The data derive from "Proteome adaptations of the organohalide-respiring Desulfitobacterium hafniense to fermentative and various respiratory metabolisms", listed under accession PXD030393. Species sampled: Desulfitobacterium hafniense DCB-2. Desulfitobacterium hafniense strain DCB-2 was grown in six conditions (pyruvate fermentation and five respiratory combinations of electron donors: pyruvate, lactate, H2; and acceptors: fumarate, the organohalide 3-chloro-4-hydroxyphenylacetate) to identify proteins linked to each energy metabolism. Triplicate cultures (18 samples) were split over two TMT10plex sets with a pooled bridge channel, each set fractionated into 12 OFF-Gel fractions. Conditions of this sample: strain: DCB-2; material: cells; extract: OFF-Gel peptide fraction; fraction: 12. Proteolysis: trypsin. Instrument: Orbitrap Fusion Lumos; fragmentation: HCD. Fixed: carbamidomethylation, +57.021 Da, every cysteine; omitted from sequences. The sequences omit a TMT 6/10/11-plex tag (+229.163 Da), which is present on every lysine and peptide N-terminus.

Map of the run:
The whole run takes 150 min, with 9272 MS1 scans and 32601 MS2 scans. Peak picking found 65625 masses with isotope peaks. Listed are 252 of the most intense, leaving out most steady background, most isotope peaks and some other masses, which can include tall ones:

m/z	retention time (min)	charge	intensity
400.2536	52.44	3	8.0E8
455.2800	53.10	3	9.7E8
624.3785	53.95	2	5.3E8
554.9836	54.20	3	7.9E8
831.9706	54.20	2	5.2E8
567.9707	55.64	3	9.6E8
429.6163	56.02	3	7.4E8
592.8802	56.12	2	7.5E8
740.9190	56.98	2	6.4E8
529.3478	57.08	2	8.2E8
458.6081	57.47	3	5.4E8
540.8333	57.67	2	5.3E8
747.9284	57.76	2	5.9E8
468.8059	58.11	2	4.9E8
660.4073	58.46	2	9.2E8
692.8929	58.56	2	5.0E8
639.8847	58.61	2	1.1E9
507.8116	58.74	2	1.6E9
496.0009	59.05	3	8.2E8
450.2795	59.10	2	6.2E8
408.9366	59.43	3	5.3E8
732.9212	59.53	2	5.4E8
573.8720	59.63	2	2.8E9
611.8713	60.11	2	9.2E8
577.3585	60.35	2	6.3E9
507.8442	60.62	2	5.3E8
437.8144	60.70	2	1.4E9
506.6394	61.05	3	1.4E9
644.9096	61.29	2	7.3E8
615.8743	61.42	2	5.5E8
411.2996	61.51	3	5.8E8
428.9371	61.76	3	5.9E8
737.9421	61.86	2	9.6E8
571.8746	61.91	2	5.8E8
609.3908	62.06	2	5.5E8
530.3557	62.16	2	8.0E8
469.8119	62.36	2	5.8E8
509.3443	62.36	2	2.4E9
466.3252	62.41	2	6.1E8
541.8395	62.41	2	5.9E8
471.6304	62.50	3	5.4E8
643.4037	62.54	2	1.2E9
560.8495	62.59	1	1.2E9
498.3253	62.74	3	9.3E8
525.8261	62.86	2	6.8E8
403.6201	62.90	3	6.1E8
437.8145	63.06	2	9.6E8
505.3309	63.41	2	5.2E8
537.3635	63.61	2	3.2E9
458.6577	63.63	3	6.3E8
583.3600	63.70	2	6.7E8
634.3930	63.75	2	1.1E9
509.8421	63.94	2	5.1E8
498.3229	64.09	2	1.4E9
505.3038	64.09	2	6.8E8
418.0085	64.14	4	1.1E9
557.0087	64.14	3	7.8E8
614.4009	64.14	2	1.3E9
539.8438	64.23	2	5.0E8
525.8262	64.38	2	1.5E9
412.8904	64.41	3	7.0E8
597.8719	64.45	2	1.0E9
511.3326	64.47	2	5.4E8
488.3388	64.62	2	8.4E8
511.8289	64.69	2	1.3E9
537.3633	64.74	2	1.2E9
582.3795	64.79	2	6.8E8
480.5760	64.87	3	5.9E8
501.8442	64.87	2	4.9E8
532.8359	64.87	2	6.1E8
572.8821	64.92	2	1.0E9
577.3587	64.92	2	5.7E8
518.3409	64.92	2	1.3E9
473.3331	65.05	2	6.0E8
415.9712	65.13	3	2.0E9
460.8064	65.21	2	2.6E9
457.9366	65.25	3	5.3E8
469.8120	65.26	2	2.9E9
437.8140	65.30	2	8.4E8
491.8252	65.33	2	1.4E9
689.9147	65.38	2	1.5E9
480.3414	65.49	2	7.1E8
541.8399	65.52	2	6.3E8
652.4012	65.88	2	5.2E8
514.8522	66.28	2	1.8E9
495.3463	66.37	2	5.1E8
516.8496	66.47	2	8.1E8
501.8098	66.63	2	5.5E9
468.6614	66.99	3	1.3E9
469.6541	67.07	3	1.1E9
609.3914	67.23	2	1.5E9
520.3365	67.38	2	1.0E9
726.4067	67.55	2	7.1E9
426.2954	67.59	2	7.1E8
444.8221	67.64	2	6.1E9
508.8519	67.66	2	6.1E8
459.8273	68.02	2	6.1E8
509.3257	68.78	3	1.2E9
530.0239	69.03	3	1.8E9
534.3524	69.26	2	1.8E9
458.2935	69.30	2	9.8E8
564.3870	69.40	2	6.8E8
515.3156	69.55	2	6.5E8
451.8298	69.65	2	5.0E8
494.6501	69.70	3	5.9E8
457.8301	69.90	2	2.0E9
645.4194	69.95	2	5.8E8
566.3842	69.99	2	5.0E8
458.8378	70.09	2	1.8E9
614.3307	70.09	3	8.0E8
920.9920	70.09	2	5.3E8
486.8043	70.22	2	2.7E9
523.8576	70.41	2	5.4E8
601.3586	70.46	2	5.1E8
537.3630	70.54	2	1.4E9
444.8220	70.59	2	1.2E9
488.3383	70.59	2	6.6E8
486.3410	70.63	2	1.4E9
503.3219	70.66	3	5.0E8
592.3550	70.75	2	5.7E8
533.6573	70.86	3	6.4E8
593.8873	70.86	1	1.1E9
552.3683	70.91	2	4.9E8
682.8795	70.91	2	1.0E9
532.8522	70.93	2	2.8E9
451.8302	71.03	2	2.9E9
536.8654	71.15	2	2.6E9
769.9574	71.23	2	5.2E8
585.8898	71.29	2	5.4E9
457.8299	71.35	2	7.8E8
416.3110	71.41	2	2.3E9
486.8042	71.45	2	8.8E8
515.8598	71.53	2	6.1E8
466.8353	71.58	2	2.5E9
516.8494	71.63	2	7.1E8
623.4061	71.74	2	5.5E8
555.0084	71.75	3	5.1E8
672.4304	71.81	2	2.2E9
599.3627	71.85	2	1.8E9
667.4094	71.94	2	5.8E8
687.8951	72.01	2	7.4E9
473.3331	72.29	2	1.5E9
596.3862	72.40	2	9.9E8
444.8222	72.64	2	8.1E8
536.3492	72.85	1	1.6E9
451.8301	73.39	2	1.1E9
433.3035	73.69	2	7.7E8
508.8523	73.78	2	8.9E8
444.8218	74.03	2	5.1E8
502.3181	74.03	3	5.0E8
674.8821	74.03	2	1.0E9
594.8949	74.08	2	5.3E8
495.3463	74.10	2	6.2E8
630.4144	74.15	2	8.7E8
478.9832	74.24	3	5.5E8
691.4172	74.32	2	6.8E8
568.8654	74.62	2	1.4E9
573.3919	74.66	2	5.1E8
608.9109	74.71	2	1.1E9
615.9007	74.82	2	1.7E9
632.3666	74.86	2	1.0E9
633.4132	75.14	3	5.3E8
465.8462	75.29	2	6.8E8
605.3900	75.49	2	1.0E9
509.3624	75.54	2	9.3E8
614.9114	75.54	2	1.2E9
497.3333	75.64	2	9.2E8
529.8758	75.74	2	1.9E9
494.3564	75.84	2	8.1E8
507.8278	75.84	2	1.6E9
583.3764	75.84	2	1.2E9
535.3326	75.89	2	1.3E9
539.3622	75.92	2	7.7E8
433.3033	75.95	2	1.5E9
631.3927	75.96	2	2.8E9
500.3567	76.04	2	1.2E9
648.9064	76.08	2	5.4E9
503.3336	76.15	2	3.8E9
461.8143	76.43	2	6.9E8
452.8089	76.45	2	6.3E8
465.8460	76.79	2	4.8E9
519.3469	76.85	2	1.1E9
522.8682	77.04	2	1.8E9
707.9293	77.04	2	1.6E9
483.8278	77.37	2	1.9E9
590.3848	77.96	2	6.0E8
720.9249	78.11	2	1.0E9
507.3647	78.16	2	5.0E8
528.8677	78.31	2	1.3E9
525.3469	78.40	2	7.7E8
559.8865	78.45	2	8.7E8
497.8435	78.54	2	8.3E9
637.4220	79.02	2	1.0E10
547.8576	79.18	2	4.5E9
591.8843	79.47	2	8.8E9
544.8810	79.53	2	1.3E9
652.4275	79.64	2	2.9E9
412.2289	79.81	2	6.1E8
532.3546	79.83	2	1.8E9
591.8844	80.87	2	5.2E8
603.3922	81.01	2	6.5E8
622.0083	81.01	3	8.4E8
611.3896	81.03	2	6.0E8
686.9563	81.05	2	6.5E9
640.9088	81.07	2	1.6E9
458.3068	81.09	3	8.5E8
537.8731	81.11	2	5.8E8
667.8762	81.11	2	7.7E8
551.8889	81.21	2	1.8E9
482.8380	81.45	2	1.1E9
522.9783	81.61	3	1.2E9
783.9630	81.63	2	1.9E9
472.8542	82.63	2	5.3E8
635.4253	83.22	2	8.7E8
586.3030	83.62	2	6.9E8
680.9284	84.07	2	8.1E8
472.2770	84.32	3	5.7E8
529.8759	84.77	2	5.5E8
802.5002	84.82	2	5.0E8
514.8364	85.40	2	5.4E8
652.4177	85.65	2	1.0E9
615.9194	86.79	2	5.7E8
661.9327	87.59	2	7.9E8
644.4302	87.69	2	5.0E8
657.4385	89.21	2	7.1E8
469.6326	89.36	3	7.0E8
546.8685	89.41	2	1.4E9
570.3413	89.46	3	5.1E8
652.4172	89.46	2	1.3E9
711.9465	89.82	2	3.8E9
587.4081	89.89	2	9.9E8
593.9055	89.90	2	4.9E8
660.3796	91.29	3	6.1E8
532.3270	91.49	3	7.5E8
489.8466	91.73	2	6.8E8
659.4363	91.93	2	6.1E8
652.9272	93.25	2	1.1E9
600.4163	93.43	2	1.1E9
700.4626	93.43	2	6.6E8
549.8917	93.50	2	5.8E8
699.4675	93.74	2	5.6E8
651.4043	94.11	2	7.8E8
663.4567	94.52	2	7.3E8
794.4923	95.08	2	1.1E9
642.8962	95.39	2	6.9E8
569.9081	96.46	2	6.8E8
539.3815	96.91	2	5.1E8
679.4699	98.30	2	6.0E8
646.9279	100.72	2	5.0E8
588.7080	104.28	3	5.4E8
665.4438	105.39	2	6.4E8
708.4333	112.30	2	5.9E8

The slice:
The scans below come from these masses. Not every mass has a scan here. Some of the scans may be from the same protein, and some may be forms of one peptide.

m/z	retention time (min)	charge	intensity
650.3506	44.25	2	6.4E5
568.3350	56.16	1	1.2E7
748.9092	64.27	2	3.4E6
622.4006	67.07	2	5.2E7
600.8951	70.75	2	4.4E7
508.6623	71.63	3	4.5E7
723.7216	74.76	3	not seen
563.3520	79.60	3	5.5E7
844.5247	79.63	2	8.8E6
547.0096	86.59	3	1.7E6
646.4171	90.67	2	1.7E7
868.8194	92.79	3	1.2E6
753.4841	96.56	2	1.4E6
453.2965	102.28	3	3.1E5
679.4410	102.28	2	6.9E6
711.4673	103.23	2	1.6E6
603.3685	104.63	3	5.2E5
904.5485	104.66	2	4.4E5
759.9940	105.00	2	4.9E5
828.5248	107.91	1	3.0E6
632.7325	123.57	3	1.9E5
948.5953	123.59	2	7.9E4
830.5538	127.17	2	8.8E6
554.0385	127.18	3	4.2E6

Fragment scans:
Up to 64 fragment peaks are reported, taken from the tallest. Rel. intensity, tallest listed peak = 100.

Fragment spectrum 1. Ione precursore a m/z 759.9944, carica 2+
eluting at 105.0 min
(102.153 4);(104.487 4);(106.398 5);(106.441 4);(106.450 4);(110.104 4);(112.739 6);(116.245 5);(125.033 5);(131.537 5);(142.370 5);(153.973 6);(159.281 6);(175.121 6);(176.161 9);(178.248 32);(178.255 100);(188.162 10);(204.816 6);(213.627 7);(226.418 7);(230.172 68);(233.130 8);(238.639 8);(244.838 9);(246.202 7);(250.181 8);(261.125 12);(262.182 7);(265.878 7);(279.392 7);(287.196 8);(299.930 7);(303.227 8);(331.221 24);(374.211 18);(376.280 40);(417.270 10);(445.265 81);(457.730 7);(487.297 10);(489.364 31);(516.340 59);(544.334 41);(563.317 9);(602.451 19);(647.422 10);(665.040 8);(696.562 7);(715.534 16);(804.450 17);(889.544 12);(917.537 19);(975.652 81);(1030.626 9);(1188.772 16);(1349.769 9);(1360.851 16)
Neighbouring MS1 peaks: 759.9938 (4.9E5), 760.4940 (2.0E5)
Putative peptide: TNVPYLLLK
Posterior probability: 99%
Peaks accounted for: 445.265 [b2+] | 975.652 [y6+] | 230.172 [intact tag] | 516.340 [a3+] | 544.334 [b3+] | 376.280 [y1+] | 489.364 [y2+] | 331.221 [b1+] | 602.451 [y3+] | 917.537 [b6+] | 374.211 [PYL internal] | 804.450 [b5+] | 1188.772 [y8+] | 715.534 [y4+] | 261.125 [PY internal] | 889.544 [a6+] | 487.297 [PYLL internal] | 417.270 [a2+] | 1030.626 [b7+] | 233.130 [PY-CO internal] | 303.227 [a1+]

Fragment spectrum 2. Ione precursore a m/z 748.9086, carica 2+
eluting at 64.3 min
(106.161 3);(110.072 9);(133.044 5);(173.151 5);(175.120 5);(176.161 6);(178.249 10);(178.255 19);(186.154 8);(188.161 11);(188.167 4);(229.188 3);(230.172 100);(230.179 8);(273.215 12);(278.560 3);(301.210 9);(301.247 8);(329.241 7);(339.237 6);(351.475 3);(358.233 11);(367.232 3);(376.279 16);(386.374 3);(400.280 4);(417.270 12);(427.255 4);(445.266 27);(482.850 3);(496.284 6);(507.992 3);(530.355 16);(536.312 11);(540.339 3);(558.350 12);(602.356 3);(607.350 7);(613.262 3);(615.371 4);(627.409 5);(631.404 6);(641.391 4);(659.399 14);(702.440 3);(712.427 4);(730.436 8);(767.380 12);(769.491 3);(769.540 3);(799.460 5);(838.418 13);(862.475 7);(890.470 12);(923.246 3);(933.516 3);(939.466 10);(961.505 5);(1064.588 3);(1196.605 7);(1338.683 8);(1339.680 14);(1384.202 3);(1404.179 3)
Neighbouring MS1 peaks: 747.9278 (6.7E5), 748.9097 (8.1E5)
Putative peptide: AGSLTACACK
Posterior probability: 99%
Peaks accounted for: 230.172 [intact tag] | 445.266 [b3+] | 376.279 [y1+] | 530.355 [a4+] | 659.399 [b5+] | 838.418 [y5+] | 558.350 [b4+] | 417.270 [a3+] | 273.215 [a1+] | 767.380 [y4+] | 890.470 [b7+] | 358.233 [b2+] | 536.312 [y2+] | 939.466 [y6+] | 301.210 [b1+] | 730.436 [b6+] | 862.475 [a7+] | 607.350 [y3+] | 1196.605 [y9+] | 631.404 [a5+] | 133.044 [Imm-C(cam)] | 961.505 [b8+] | 641.391 [b5-H2O+] | 427.255 [b3-H2O+] | 712.427 [b6-H2O+] | 933.516 [a8+] | 540.339 [b4-H2O+] | 702.440 [a6+]

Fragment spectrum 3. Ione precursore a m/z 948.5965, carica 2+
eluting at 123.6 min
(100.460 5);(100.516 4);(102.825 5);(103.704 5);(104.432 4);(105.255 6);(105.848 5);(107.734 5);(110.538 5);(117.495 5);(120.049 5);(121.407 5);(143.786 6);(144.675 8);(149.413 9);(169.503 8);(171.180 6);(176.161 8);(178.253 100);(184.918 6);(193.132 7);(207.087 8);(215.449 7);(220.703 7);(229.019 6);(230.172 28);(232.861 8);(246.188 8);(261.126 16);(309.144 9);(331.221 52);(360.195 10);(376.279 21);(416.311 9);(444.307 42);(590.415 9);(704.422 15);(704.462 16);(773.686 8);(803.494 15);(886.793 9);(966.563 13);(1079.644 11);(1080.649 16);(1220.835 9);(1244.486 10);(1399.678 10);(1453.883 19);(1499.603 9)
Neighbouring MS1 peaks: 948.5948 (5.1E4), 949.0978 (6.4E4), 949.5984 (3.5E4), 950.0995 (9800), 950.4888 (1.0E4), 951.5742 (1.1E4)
Putative peptide: TLPYVYLLNTLK
Posterior probability: 99%
Peaks accounted for: 331.221 [b1+] | 444.307 [b2+] | 230.172 [intact tag] | 376.279 [y1+] | 704.462 [y4+] | 704.422 [b4+] | 803.494 [b5+] | 966.563 [b6+] | 1079.644 [b7+] | 360.195 [PYV internal] | 416.311 [a2+] | 590.415 [y3+]

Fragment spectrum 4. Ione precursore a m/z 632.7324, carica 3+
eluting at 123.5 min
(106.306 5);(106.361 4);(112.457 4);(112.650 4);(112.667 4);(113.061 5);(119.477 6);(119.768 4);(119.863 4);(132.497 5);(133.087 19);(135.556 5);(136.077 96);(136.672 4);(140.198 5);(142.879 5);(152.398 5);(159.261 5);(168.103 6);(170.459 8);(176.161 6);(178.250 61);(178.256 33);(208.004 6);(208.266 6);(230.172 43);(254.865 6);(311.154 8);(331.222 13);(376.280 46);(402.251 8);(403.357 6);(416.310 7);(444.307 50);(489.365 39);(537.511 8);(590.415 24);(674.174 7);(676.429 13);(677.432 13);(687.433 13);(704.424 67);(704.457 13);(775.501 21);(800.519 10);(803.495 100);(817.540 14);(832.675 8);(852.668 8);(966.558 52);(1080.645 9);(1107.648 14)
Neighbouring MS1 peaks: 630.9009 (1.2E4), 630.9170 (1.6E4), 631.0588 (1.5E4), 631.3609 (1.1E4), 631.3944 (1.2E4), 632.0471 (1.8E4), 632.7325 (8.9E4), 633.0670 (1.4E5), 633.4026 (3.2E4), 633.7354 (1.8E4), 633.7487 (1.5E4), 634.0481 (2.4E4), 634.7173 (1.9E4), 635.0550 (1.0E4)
The same neutral mass as scan 3, in a different charge state and at about the same time. Shared peaks include that scan's b1+, b2+, b4+, b5+, b6+, y1+, y3+ and y4+.
Putative peptide: TLPYVYLLNTLK
Posterior probability: 99%
Peaks accounted for: 803.495 [b5+] | 136.077 [Imm-Y] | 704.424 [b4+] | 966.558 [b6+] | 444.307 [b2+] | 376.280 [y1+] | 230.172 [intact tag] | 489.365 [y2+] | 590.415 [y3+] | 775.501 [a5+] | 817.540 [y5+] | 704.457 [y4+] | 331.222 [b1+] | 676.429 [a4+] | 687.433 [y4-NH3+] | 800.519 [y5-NH3+] | 416.310 [a2+]

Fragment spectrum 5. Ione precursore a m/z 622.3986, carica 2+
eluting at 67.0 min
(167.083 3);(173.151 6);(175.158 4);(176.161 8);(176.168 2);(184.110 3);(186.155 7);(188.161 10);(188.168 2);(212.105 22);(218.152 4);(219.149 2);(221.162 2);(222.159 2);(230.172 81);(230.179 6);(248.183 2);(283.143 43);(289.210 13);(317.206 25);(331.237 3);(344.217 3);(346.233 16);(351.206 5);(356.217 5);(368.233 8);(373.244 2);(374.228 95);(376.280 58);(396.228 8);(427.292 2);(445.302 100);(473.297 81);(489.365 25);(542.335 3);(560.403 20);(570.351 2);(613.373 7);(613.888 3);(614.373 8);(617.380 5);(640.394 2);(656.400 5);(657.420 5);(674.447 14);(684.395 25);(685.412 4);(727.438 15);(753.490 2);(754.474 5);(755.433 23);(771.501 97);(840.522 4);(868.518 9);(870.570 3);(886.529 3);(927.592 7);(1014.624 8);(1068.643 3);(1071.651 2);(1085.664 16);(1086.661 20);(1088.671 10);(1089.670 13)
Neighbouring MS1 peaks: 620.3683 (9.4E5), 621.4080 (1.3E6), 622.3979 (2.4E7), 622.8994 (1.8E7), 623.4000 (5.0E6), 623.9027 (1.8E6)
Putative peptide: SGVPNAIK
Posterior probability: 99%
Peaks accounted for: 445.302 [a3+] | 771.501 [y5+] | 374.228 [b2+] | 230.172 [intact tag] | 473.297 [b3+] | 376.280 [y1+] | 283.143 [PNA internal] | 684.395 [b5+] | 317.206 [b1+] | 489.365 [y2+] | 755.433 [b6+] | 212.105 [PN internal] | 560.403 [y3+] | 346.233 [a2+] | 727.438 [a6+] | 674.447 [y4+] | 289.210 [a1+] | 868.518 [b7+] | 396.228 [PNAI internal] | 927.592 [y7+] | 356.217 [b2-H2O+] | 754.474 [y5-NH3+] | 656.400 [a5+] | 657.420 [y4-NH3+] | 840.522 [a7+] | 613.888 [p-NH3++] | 870.570 [y6+] | 184.110 [PN-CO internal] | 570.351 [b4+]

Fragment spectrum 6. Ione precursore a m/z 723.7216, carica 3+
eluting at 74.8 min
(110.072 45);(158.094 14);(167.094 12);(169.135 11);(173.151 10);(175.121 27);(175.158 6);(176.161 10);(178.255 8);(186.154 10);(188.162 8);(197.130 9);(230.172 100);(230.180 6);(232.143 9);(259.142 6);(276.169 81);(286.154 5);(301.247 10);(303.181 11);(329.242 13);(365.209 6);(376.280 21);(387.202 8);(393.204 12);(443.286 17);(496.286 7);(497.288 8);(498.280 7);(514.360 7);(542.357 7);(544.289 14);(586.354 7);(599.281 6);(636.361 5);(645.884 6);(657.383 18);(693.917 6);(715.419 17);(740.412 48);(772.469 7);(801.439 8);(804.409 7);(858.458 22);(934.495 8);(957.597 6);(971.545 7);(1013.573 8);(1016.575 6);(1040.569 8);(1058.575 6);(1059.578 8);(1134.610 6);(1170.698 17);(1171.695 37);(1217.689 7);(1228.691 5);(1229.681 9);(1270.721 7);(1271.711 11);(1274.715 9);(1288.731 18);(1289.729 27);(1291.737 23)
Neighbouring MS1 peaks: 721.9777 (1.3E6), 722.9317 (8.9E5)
Putative peptide: VNVN[Deamidated]GSGISLGHPVGM[Oxidation]TGAR
Posterior probability: 80%
Could also be: VNVN[Deamidated]GSGISLGHP[Oxidation]VGMTGAR [15%]
Same sequence; the site is what is uncertain.
Peaks accounted for, assuming the first: 230.172 [intact tag] | 740.412 [y8-CH4SO+] | 110.072 [Imm-H] | 175.121 [y1+] | 858.458 [b7+] | 657.383 [b4+] | 443.286 [b2+] | 158.094 [y1-NH3+] | 544.289 [y6-CH4SO+] | 329.242 [b1+] | 303.181 [y3+] | 301.247 [a1+] | 387.202 [y4-NH3+] | 801.439 [b6+] | 1059.578 [b9+ 13C] | 934.495 [y10-CH4SO+] | 1040.569 [b9-H2O+] | 971.545 [b8+] | 514.360 [a3+] | 542.357 [b3+] | 804.409 [y8+] | 1058.575 [b9+] | 1134.610 [y12-CH4SO+] | 286.154 [y3-NH3+] | 1228.691 [b11+]

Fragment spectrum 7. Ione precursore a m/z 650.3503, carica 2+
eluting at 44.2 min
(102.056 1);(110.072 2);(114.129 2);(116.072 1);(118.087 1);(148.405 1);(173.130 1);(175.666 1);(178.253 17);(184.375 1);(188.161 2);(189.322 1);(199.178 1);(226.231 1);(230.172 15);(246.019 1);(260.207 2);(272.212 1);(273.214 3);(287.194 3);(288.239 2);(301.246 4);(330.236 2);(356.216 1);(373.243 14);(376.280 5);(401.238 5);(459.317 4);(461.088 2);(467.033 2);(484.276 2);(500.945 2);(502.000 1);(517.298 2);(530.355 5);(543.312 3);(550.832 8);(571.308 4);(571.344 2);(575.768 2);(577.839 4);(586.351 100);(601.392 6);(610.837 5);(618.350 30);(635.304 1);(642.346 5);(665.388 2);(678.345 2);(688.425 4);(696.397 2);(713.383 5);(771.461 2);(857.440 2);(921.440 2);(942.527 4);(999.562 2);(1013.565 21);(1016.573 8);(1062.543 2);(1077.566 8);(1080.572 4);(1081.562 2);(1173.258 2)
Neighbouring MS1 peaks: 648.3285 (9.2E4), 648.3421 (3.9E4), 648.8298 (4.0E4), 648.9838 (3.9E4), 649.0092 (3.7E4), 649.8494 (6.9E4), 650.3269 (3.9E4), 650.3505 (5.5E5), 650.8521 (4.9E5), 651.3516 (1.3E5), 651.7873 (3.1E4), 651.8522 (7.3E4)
Putative peptide: GNM[Oxidation]SAAM[Oxidation]K
Posterior probability: 40%
Peaks accounted for: 618.350 [p-CH4SO++] | 230.172 [intact tag] | 373.243 [a2+] | 601.392 [y4-CH4SO+] | 713.383 [b6-CH4SO+] | 401.238 [b2+] | 642.346 [b5-CH4SO+] | 376.280 [y1+] | 530.355 [y3-CH4SO+] | 688.425 [y5-CH4SO+] | 459.317 [y2-CH4SO+] | 571.308 [b4-CH4SO+] | 287.194 [b1+] | 665.388 [y4+] | 484.276 [b3-CH4SO+] | 635.304 [b4+]

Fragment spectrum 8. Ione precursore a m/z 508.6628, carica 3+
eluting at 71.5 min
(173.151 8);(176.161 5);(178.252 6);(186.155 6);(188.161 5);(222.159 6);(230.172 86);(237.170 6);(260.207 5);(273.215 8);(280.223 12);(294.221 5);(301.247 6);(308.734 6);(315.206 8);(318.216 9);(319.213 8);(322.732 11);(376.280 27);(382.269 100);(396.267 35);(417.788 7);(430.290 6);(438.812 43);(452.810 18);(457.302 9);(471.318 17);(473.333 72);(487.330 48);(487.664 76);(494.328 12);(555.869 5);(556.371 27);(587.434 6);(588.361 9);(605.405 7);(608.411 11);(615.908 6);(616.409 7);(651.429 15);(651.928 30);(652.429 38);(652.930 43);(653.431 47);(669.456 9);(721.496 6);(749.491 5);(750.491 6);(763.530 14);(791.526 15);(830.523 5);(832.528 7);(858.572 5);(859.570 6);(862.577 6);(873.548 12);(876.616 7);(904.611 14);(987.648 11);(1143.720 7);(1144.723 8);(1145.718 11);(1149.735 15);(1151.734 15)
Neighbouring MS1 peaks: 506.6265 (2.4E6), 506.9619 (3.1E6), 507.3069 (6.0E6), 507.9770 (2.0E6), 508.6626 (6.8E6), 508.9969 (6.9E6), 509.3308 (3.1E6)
Putative peptide: KGFLM[Oxidation]PK
Posterior probability: 99%
Peaks accounted for: 230.172 [intact tag] | 487.664 [p-CH4SO+++ 13C] | 473.333 [y2+] | 487.330 [p-CH4SO+++] | 396.267 [b3++] | 556.371 [y3-CH4SO+] | 376.280 [y1+] | 452.810 [b4++] | 791.526 [b3+] | 904.611 [b4+] | 763.530 [a3+] | 873.548 [y6-CH4SO+] | 322.732 [b2++] | 987.648 [b5-CH4SO+] | 669.456 [y4-CH4SO+] | 876.616 [a4+] | 237.170 [y2++] | 587.434 [b1+] | 294.221 [b1++]

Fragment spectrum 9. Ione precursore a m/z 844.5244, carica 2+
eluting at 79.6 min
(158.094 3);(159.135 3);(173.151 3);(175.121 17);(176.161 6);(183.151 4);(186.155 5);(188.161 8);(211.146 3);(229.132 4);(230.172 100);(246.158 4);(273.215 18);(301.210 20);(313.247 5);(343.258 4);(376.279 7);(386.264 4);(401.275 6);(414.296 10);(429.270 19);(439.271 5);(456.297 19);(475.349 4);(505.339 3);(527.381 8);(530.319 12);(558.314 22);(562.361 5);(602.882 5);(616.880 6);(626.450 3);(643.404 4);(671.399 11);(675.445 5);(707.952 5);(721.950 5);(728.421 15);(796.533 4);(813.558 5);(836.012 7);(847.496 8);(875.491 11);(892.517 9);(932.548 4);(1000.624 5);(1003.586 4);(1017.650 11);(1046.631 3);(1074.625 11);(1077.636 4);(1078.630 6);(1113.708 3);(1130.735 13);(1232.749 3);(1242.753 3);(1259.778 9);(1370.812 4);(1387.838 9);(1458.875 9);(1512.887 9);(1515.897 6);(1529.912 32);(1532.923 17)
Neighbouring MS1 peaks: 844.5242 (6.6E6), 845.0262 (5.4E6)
Putative peptide: AQELGFKPLAR
Posterior probability: 99%
Peaks accounted for: 230.172 [intact tag] | 558.314 [b3+] | 301.210 [b1+] | 429.270 [b2+] | 456.297 [y4+] | 273.215 [a1+] | 175.121 [y1+] | 728.421 [b5+] | 1130.735 [y8+] | 530.319 [a3+] | 875.491 [b6+] | 1017.650 [y7+] | 671.399 [b4+] | 1387.838 [y10+] | 1259.778 [y9+] | 847.496 [a6+] | 836.012 [p-NH3++] | 401.275 [a2+] | 616.880 [b7++] | 562.361 [GFK internal] | 439.271 [y4-NH3+] | 721.950 [b9++] | 675.445 [LGFK internal] | 1000.624 [y7-NH3+] | 813.558 [y5+] | 183.151 [PL-CO internal] | 643.404 [a4+] | 229.132 [y2-NH3+] | 796.533 [y5-NH3+] | 1370.812 [y10-NH3+] | 246.158 [y2+] | 1232.749 [b7+] | 505.339 [FK internal] | 158.094 [y1-NH3+] | 1242.753 [y9-NH3+] | 211.146 [PL internal] | 1113.708 [y8-NH3+]

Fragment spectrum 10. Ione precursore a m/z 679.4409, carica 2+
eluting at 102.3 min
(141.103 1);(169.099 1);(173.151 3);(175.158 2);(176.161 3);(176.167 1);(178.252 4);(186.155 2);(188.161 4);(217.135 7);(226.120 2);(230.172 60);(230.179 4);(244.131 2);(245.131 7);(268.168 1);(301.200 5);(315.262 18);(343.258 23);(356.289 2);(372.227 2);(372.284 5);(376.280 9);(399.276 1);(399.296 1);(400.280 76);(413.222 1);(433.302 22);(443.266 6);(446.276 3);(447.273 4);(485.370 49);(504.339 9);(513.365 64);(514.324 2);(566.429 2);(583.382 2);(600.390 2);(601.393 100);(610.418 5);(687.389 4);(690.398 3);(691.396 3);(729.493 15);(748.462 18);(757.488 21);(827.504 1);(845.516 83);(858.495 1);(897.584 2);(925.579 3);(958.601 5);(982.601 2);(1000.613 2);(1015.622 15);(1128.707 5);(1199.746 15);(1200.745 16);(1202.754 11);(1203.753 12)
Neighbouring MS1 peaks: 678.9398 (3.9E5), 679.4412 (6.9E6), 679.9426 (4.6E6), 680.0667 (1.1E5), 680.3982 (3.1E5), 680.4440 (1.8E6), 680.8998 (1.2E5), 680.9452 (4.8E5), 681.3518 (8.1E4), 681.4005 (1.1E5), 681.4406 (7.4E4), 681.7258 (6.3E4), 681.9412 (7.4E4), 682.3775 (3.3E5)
Putative peptide: LGLPFPAGK
Posterior probability: 99%
Peaks accounted for: 601.393 [y4+] | 845.516 [y6+] | 400.280 [b2+] | 513.365 [b3+] | 230.172 [intact tag] | 485.370 [a3+] | 343.258 [b1+] | 433.302 [y2+] | 757.488 [b5+] | 748.462 [y5+] | 315.262 [a1+] | 729.493 [a5+] | 1015.622 [y8+] | 376.280 [y1+] | 504.339 [y3+] | 217.135 [PF-CO internal] | 245.131 [PF internal] | 301.200 [y4++] | 610.418 [b4+] | 958.601 [y7+] | 372.284 [a2+] | 925.579 [b7+] | 583.382 [y4-H2O+] | 897.584 [a7+] | 982.601 [b8+] | 226.120 [PAG internal] | 268.168 [GLP internal] | 141.103 [PA-CO internal] | 413.222 [PFPA internal] | 169.099 [PA internal]

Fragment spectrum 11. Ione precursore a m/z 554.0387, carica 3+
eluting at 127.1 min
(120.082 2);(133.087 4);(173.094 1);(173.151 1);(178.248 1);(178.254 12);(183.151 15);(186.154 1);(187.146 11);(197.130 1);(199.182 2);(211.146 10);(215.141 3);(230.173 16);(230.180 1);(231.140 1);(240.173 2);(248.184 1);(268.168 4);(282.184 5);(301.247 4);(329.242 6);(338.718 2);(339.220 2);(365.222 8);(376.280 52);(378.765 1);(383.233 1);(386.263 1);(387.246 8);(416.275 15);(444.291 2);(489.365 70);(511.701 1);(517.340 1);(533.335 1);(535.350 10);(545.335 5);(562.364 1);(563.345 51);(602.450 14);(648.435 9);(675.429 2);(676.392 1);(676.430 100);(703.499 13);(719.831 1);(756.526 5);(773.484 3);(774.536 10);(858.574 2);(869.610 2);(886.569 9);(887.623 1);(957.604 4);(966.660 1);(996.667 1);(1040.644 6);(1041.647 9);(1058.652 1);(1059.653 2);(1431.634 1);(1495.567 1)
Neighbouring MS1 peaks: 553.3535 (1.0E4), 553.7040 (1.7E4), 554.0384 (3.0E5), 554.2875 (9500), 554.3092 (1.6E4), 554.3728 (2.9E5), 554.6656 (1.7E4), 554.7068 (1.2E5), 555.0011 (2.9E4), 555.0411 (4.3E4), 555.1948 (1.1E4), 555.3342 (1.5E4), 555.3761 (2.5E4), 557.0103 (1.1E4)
Putative peptide: VSFLPLATLLK
Posterior probability: 99%
Peaks accounted for: 676.430 [b4+] | 489.365 [y2+] | 376.280 [y1+] | 563.345 [b3+] | 230.173 [intact tag] | 416.275 [b2+] | 183.151 [LP-CO internal] | 602.450 [y3+] | 703.499 [y4+] | 187.146 [TL-CO internal] | 211.146 [LP internal] | 774.536 [y5+] | 535.350 [a3+] | 648.435 [a4+] | 886.569 [b6+] | 1040.644 [b8-H2O+] | 329.242 [b1+] | 756.526 [y5-H2O+] | 282.184 [PLA internal] | 545.335 [b3-H2O+] | 957.604 [b7+] | 301.247 [a1+] | 773.484 [b5+] | 215.141 [TL internal] | 858.574 [a6+] | 869.610 [y6-H2O+] | 120.082 [Imm-F] | 887.623 [y6+] | 173.094 [AT internal] | 966.660 [y7-H2O+] | 383.233 [PLAT internal] | 1058.652 [b8+] | 197.130 [TL-H2O internal] | 378.765 [y5-H2O++]

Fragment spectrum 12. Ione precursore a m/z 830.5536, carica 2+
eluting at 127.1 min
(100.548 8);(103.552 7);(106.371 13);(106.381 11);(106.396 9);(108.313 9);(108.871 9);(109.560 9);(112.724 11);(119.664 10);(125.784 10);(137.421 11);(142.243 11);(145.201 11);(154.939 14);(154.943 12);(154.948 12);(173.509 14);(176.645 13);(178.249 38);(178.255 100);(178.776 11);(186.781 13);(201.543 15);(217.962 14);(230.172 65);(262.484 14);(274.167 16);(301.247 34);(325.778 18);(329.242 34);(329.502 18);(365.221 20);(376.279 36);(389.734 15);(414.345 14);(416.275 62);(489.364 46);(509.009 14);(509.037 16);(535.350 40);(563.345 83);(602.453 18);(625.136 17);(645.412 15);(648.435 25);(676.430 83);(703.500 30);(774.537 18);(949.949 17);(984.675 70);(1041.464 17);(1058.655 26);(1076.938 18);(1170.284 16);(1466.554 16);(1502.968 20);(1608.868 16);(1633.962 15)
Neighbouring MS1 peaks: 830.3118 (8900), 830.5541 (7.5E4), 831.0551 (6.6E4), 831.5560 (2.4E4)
The same neutral mass as scan 11, at another charge and at about the same time. Recurring here: that scan's b3+, b4+, b8+, y1+, y2+, y3+, y4+ and y5+.
Putative peptide: VSFLPLATLLK
Posterior probability: 99%
Peaks accounted for: 676.430 [b4+] | 563.345 [b3+] | 984.675 [y7+] | 230.172 [intact tag] | 416.275 [b2+] | 489.364 [y2+] | 535.350 [a3+] | 376.279 [y1+] | 329.242 [b1+] | 301.247 [a1+] | 703.500 [y4+] | 1058.655 [b8+] | 648.435 [a4+] | 602.453 [y3+] | 774.537 [y5+]

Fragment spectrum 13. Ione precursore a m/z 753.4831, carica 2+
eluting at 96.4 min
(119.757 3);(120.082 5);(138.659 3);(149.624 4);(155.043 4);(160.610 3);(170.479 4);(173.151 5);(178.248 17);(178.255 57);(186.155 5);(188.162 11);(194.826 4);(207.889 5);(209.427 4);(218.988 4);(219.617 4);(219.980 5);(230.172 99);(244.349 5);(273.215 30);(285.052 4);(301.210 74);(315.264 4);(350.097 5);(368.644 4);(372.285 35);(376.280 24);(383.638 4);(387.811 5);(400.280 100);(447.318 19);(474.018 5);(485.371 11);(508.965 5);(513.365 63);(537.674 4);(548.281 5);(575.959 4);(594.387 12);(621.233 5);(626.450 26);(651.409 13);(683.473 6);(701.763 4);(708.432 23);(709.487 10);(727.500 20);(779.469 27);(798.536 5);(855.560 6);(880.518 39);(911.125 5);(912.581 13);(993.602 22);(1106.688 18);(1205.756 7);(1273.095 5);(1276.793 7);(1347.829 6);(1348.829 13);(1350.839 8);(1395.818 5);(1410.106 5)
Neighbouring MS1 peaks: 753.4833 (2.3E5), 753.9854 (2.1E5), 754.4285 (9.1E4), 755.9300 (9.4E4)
Putative peptide: AVILTAGGFAK
Posterior probability: 99%
Peaks accounted for: 400.280 [b2+] | 230.172 [intact tag] | 301.210 [b1+] | 513.365 [b3+] | 880.518 [y7+] | 372.285 [a2+] | 273.215 [a1+] | 779.469 [y6+] | 626.450 [b4+] | 376.280 [y1+] | 708.432 [y5+] | 993.602 [y8+] | 727.500 [b5+] | 447.318 [y2+] | 1106.688 [y9+] | 651.409 [y4+] | 912.581 [b8+] | 594.387 [y3+] | 485.371 [a3+] | 709.487 [b5-H2O+] | 1205.756 [y10+] | 855.560 [b7+] | 120.082 [Imm-F] | 798.536 [b6+]

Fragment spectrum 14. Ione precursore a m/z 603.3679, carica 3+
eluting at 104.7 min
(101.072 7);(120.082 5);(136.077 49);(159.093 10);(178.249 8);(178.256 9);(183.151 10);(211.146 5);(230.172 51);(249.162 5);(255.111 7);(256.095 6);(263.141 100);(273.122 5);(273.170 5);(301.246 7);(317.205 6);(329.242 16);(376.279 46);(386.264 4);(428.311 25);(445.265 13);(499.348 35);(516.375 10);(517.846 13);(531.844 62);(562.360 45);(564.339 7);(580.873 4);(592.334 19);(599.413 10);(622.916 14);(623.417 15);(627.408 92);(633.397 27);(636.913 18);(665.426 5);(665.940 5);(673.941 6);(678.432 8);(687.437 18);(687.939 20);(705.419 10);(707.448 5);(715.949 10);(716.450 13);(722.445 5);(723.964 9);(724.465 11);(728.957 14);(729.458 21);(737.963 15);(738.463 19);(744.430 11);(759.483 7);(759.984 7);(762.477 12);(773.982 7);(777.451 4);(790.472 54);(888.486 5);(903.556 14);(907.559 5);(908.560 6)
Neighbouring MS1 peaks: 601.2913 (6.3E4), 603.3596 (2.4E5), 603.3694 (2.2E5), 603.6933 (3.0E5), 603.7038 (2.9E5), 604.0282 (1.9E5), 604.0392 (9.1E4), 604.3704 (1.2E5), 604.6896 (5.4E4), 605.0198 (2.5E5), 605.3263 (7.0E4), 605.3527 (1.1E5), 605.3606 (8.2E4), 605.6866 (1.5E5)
Putative peptide: SQFIKPITTAPF
Posterior probability: 99%
Peaks accounted for: 263.141 [y2+] | 531.844 [b5++] | 230.172 [intact tag] | 729.458 [b9-H2O++ 13C] | 687.939 [b8++ 13C] | 592.334 [b3+] | 738.463 [b9++ 13C] | 636.913 [b7++] | 687.437 [b8++] | 737.963 [b9++] | 728.957 [b9-H2O++] | 445.265 [b2+] | 705.419 [b4+] | 678.432 [b8-H2O++] | 564.339 [a3+] | 101.072 [Imm-Q] | 317.205 [b1+] | 120.082 [Imm-F]

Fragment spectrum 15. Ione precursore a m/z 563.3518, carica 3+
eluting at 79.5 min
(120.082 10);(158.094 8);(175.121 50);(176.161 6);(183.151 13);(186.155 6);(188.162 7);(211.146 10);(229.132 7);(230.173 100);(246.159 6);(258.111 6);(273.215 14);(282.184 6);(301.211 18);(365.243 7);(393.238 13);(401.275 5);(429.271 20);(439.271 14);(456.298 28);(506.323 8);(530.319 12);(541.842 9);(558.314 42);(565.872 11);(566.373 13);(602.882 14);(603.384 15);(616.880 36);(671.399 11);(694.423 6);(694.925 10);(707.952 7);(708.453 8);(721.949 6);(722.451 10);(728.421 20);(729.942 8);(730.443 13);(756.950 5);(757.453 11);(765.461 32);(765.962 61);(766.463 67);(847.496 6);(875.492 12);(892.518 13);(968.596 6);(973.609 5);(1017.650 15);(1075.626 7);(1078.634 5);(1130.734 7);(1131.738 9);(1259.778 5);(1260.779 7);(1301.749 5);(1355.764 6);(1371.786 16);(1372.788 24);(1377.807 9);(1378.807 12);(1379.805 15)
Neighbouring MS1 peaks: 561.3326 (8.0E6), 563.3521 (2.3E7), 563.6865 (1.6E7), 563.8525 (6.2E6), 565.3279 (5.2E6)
The same neutral mass as scan 9, in a different charge state and at about the same time. Recurring here: that scan's b7++, b9++, y1+, y2+, y4+, y7+, y8+ and y9+.
Putative peptide: AQELGFKPLAR
Posterior probability: 99%
Peaks accounted for: 230.173 [intact tag] | 175.121 [y1+] | 558.314 [b3+] | 616.880 [b7++] | 456.298 [y4+] | 728.421 [b5+] | 429.271 [b2+] | 301.211 [b1+] | 1017.650 [y7+] | 273.215 [a1+] | 439.271 [y4-NH3+] | 566.373 [y8++ 13C] | 530.319 [a3+] | 875.492 [b6+] | 671.399 [b4+] | 565.872 [y8++] | 722.451 [b9++ 13C] | 120.082 [Imm-F] | 1131.738 [y8+ 13C] | 158.094 [y1-NH3+] | 1260.779 [y9+ 13C] | 229.132 [y2-NH3+] | 1130.734 [y8+] | 721.949 [b9++] | 282.184 [PLA internal] | 694.423 [y10++] | 246.159 [y2+] | 847.496 [a6+] | 401.275 [a2+] | 1259.778 [y9+]

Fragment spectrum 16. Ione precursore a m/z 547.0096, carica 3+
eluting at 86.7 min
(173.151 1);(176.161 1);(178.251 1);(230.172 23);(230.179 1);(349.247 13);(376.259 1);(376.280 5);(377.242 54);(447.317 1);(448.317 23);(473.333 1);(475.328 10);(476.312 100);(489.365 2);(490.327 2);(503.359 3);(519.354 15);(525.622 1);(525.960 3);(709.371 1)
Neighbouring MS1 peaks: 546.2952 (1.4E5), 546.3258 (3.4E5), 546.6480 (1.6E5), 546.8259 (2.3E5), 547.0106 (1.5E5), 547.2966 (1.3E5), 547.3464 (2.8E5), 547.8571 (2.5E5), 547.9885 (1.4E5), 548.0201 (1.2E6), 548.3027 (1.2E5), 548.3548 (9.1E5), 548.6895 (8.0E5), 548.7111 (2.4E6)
Putative peptide: RVYELPYLK
Posterior probability: 90%
Peaks accounted for: 230.172 [intact tag] | 376.280 [y1+] | 489.365 [y2+]

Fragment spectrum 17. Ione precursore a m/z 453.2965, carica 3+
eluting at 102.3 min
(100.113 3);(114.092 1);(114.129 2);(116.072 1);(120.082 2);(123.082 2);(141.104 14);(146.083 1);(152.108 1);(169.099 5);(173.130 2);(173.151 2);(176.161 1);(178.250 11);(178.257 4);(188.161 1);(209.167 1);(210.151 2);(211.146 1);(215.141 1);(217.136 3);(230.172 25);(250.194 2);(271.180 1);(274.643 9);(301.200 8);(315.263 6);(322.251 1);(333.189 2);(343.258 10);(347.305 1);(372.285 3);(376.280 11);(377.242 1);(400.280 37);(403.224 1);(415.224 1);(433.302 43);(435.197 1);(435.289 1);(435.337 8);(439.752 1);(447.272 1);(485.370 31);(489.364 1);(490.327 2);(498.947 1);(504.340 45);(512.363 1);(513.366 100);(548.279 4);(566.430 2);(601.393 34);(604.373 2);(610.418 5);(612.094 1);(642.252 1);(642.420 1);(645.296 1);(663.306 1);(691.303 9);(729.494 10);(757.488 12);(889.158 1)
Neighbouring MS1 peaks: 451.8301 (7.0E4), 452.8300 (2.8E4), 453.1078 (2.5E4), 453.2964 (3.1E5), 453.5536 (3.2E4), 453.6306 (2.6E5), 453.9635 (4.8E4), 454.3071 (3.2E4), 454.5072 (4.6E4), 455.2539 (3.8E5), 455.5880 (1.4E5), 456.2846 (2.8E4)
Same neutral mass as scan 10, at another charge and at about the same time. Shared peaks include that scan's b3+, b4+, b5+, y1+, y2+, y3+, y4+ and y4++.
Putative peptide: LGLPFPAGK
Posterior probability: 99%
Peaks accounted for: 513.366 [b3+] | 504.340 [y3+] | 433.302 [y2+] | 400.280 [b2+] | 601.393 [y4+] | 485.370 [a3+] | 230.172 [intact tag] | 141.104 [PA-CO internal] | 757.488 [b5+] | 376.280 [y1+] | 729.494 [a5+] | 343.258 [b1+] | 301.200 [y4++] | 315.263 [a1+] | 610.418 [b4+] | 169.099 [PA internal] | 372.285 [a2+] | 120.082 [Imm-F] | 211.146 [LP internal]

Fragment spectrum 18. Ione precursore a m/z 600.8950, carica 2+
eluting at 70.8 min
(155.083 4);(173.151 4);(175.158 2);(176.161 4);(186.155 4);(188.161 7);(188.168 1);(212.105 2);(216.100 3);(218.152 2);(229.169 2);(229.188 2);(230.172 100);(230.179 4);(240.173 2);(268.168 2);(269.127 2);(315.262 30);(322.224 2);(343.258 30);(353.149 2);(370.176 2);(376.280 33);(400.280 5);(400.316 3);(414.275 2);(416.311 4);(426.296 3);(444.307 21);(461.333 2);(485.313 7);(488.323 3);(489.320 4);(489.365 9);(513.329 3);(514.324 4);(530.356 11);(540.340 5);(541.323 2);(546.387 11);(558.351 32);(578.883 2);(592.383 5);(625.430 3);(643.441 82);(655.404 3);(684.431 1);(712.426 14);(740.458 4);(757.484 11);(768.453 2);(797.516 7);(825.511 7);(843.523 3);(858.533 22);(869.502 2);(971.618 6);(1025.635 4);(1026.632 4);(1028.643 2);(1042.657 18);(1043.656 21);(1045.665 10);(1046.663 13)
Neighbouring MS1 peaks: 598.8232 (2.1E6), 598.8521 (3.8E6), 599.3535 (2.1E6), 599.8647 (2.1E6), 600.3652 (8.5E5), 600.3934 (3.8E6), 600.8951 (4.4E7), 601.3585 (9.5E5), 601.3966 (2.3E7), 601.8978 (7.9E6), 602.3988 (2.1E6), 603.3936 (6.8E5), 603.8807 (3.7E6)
Putative peptide: ITNPGIK
Posterior probability: 99%
Peaks accounted for: 230.172 [intact tag] | 643.441 [y4+] | 376.280 [y1+] | 558.351 [b3+] | 315.262 [a1+] | 343.258 [b1+] | 858.533 [y6+] | 444.307 [b2+] | 712.426 [b5+] | 546.387 [y3+] | 530.356 [a3+] | 757.484 [y5+] | 489.365 [y2+] | 797.516 [a6+] | 825.511 [b6+] | 592.383 [p-NH3++] | 540.340 [b3-H2O+] | 740.458 [y5-NH3+] | 155.083 [PG internal] | 416.311 [a2+] | 216.100 [TN internal] | 655.404 [b4+] | 426.296 [b2-H2O+] | 625.430 [y4-H2O+] | 212.105 [NP internal] | 268.168 [PGI internal] | 370.176 [TNPG internal] | 541.323 [b3-NH3+] | 269.127 [NPG internal] | 322.224 [y4++] | 684.431 [a5+]

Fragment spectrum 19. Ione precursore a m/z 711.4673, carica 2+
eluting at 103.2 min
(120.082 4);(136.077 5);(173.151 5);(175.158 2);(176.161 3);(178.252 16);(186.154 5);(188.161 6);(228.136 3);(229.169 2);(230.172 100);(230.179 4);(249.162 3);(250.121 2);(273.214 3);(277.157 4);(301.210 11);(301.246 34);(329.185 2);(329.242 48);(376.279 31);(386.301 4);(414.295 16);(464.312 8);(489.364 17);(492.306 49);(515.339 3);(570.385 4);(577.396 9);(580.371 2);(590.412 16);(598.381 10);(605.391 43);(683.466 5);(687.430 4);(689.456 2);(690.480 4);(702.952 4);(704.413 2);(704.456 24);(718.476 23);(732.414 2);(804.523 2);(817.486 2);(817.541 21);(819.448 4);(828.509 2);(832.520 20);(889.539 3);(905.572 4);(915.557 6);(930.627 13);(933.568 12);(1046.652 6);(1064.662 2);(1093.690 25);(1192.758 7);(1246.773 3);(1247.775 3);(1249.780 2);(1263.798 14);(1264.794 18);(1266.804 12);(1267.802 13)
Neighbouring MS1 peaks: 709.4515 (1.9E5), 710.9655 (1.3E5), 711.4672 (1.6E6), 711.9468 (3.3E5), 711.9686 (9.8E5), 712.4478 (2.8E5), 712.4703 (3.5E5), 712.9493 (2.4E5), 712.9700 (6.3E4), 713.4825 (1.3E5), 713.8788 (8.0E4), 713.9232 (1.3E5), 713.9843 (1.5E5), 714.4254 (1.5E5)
Compared with scan 4, the neutral mass is about 474.26 Da lighter. Shared peaks include that scan's y1+, y2+, y3+, y4+ and y5+. Moved by the same mass: scan 4's b5+ to 329.242 (b1+ here), b6+ to 492.306 (b2+ here).
Putative peptide: VYLLNTLK
Posterior probability: 99%
Peaks accounted for: 230.172 [intact tag] | 492.306 [b2+] | 329.242 [b1+] | 605.391 [b3+] | 301.246 [a1+] | 376.279 [y1+] | 1093.690 [y7+] | 704.456 [y4+] | 718.476 [b4+] | 817.541 [y5+] | 832.520 [b5+] | 489.364 [y2+] | 590.412 [y3+] | 930.627 [y6+] | 933.568 [b6+] | 577.396 [a3+] | 464.312 [a2+] | 1046.652 [b7+] | 915.557 [b6-H2O+] | 136.077 [Imm-Y] | 687.430 [y4-NH3+] | 905.572 [a6+] | 277.157 [YL internal] | 702.952 [p-NH3++] | 690.480 [a4+] | 249.162 [YL-CO internal] | 228.136 [LN internal] | 804.523 [a5+] | 329.185 [LNT internal]

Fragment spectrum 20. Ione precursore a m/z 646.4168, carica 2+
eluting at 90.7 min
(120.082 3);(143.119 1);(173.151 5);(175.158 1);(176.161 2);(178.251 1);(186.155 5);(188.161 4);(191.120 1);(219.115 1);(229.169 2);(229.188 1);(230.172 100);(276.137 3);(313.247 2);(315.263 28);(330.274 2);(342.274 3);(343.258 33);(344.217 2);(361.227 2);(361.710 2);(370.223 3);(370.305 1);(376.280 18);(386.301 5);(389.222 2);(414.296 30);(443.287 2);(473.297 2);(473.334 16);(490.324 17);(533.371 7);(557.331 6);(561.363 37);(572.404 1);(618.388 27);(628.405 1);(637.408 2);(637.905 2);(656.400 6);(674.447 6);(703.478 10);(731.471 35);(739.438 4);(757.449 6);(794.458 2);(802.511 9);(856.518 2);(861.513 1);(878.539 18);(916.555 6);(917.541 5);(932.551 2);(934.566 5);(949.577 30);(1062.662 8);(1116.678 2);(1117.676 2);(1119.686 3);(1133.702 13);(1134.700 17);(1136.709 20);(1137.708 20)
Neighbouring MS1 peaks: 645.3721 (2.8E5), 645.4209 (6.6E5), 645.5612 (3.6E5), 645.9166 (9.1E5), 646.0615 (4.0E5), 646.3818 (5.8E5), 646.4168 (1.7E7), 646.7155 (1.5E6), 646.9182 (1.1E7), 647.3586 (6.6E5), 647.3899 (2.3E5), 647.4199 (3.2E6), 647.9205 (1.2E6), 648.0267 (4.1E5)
Putative peptide: IAFGIANK
Posterior probability: 99%
Peaks accounted for: 230.172 [intact tag] | 561.363 [b3+] | 731.471 [b5+] | 343.258 [b1+] | 414.296 [b2+] | 949.577 [y7+] | 315.263 [a1+] | 618.388 [b4+] | 376.280 [y1+] | 878.539 [y6+] | 490.324 [y2+] | 703.478 [a5+] | 802.511 [b6+] | 533.371 [a3+] | 916.555 [b7+] | 674.447 [y4+] | 386.301 [a2+] | 276.137 [AFG internal] | 120.082 [Imm-F] | 637.905 [p-NH3++] | 473.297 [y2-NH3+] | 389.222 [AFGI internal] | 932.551 [y7-NH3+] | 637.408 [p-H2O++] | 191.120 [AF-CO internal] | 219.115 [AF internal] | 861.513 [y6-NH3+]

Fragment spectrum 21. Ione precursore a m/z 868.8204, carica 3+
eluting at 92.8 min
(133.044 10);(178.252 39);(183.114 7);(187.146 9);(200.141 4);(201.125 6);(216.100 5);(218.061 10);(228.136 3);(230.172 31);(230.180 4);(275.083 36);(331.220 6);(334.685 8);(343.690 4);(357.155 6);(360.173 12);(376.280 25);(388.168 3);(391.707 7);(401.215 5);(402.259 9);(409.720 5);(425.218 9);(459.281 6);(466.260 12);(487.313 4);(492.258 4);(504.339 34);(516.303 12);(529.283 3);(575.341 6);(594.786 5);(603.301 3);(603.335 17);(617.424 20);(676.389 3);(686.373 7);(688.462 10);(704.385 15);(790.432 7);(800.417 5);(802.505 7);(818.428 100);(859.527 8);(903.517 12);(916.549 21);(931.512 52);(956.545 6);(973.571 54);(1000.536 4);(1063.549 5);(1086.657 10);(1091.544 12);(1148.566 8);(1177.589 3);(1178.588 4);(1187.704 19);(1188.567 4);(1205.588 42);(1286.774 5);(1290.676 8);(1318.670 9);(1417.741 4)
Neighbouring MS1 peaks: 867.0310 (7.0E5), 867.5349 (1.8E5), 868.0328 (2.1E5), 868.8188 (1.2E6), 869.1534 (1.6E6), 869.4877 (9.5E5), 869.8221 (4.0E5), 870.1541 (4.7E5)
Putative peptide: TAGGSTNICGGLVTIGGGNALQK
Posterior probability: 99%
Peaks accounted for: 818.428 [b7+] | 973.571 [y8+] | 931.512 [b8+] | 1205.588 [b11+] | 275.083 [CGG internal] | 504.339 [y2+] | 230.172 [intact tag] | 376.280 [y1+] | 916.549 [y7+] | 617.424 [y3+] | 1187.704 [y10+] | 603.335 [b5+] | 704.385 [b6+] | 903.517 [a8+] | 1091.544 [b9+] | 516.303 [b4+] | 133.044 [Imm-C(cam)] | 218.061 [CG internal] | 1086.657 [y9+] | 688.462 [y4+] | 1318.670 [b12+] | 402.259 [b2+] | 1148.566 [b10+] | 859.527 [y6+] | 1290.676 [a12+] | 802.505 [y5+] | 790.432 [a7+] | 686.373 [b6-H2O+] | 183.114 [VT-H2O internal] | 459.281 [b3+] | 331.220 [b1+] | 201.125 [VT internal] | 956.545 [y8-NH3+] | 575.341 [a5+] | 1286.774 [y11+] | 800.417 [b7-H2O+] | 1063.549 [a9+] | 216.100 [TN internal] | 487.313 [y2-NH3+] | 1178.588 [a11+ 13C] | 200.141 [NI-CO internal] | 1188.567 [b11-NH3+] | 1417.741 [b13+] | 676.389 [a6+] | 388.168 [NIC internal] | 228.136 [NI internal] | 1177.589 [a11+]

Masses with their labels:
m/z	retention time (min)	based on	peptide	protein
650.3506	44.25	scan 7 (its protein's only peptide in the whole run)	GNM[Oxidation]SAAM[Oxidation]K (only a guess)	Sterol-binding domain protein (B8FSR3), if the peptide is right (rests on one peptide)
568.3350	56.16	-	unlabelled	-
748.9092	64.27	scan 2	AGSLTACACK	Geranylgeranyl pyrophosphate synthase-like protein (B8FY62)
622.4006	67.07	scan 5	SGVPNAIK	Nicotinate phosphoribosyltransferase (B8FWX4)
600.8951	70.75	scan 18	ITNPGIK	Nicotinate phosphoribosyltransferase (B8FWX4)
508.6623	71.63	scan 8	KGFLM[Oxidation]PK	L-lactate permease (B8G2Q8)
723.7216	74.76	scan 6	VNVN[Deamidated]GSGISLGHPVGM[Oxidation]TGAR (site uncertain)	Acetyl-CoA acetyltransferase (B8FQA2)
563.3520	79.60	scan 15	AQELGFKPLAR	Acetyl-CoA acetyltransferase (B8FQA2)
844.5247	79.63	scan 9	AQELGFKPLAR	Acetyl-CoA acetyltransferase (B8FQA2)
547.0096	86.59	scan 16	RVYELPYLK	Nicotinate phosphoribosyltransferase (B8FWX4)
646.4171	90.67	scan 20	IAFGIANK	L-lactate permease (B8G2Q8)
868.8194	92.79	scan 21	TAGGSTNICGGLVTIGGGNALQK	Succinate dehydrogenase (B8FWV1)
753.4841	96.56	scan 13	AVILTAGGFAK	Succinate dehydrogenase (B8FWV1)
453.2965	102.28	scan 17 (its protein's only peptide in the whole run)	LGLPFPAGK	N(6)-L-threonylcarbamoyladenine synthase (B8FQ60) (rests on one peptide)
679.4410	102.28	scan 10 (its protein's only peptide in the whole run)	LGLPFPAGK	N(6)-L-threonylcarbamoyladenine synthase (B8FQ60) (rests on one peptide)
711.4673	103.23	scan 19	VYLLNTLK	Geranylgeranyl pyrophosphate synthase-like protein (B8FY62)
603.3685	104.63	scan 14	SQFIKPITTAPF	Succinate dehydrogenase (B8FWV1)
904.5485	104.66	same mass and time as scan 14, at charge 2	SQFIKPITTAPF	Succinate dehydrogenase (B8FWV1)
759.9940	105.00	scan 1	TNVPYLLLK	Acetyl-CoA acetyltransferase (B8FQA2)
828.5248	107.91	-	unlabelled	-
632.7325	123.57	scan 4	TLPYVYLLNTLK	Geranylgeranyl pyrophosphate synthase-like protein (B8FY62)
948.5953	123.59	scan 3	TLPYVYLLNTLK	Geranylgeranyl pyrophosphate synthase-like protein (B8FY62)
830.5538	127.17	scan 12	VSFLPLATLLK	L-lactate permease (B8G2Q8)
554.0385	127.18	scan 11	VSFLPLATLLK	L-lactate permease (B8G2Q8)

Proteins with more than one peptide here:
- Scans 1, 6, 9 and 15: 3 peptides of Acetyl-CoA acetyltransferase (Dhaf_3545, B8FQA2). These scans cover residues 119-127, 264-274 and 337-356 of its 393 residues.
- Scans 2, 3, 4 and 19: 3 peptides of Geranylgeranyl pyrophosphate synthase-like protein (Dhaf_0098, B8FY62). These scans cover residues 169-178 and 229-240 of its 318 residues.
- Scans 5, 16 and 18: 3 peptides of Nicotinate phosphoribosyltransferase (Dhaf_0797, B8FWX4). These scans cover residues 235-242, 352-358 and 418-426 of its 485 residues.
- Scans 8, 11, 12 and 20: 3 peptides of L-lactate permease (Dhaf_3390, B8G2Q8). These scans cover residues 194-201, 282-288 and 340-350 of its 601 residues.
- Scans 13, 14 and 21: 3 peptides of Succinate dehydrogenase (Dhaf_0773, B8FWV1). These scans cover residues 91-113, 272-282 and 453-464 of its 542 residues.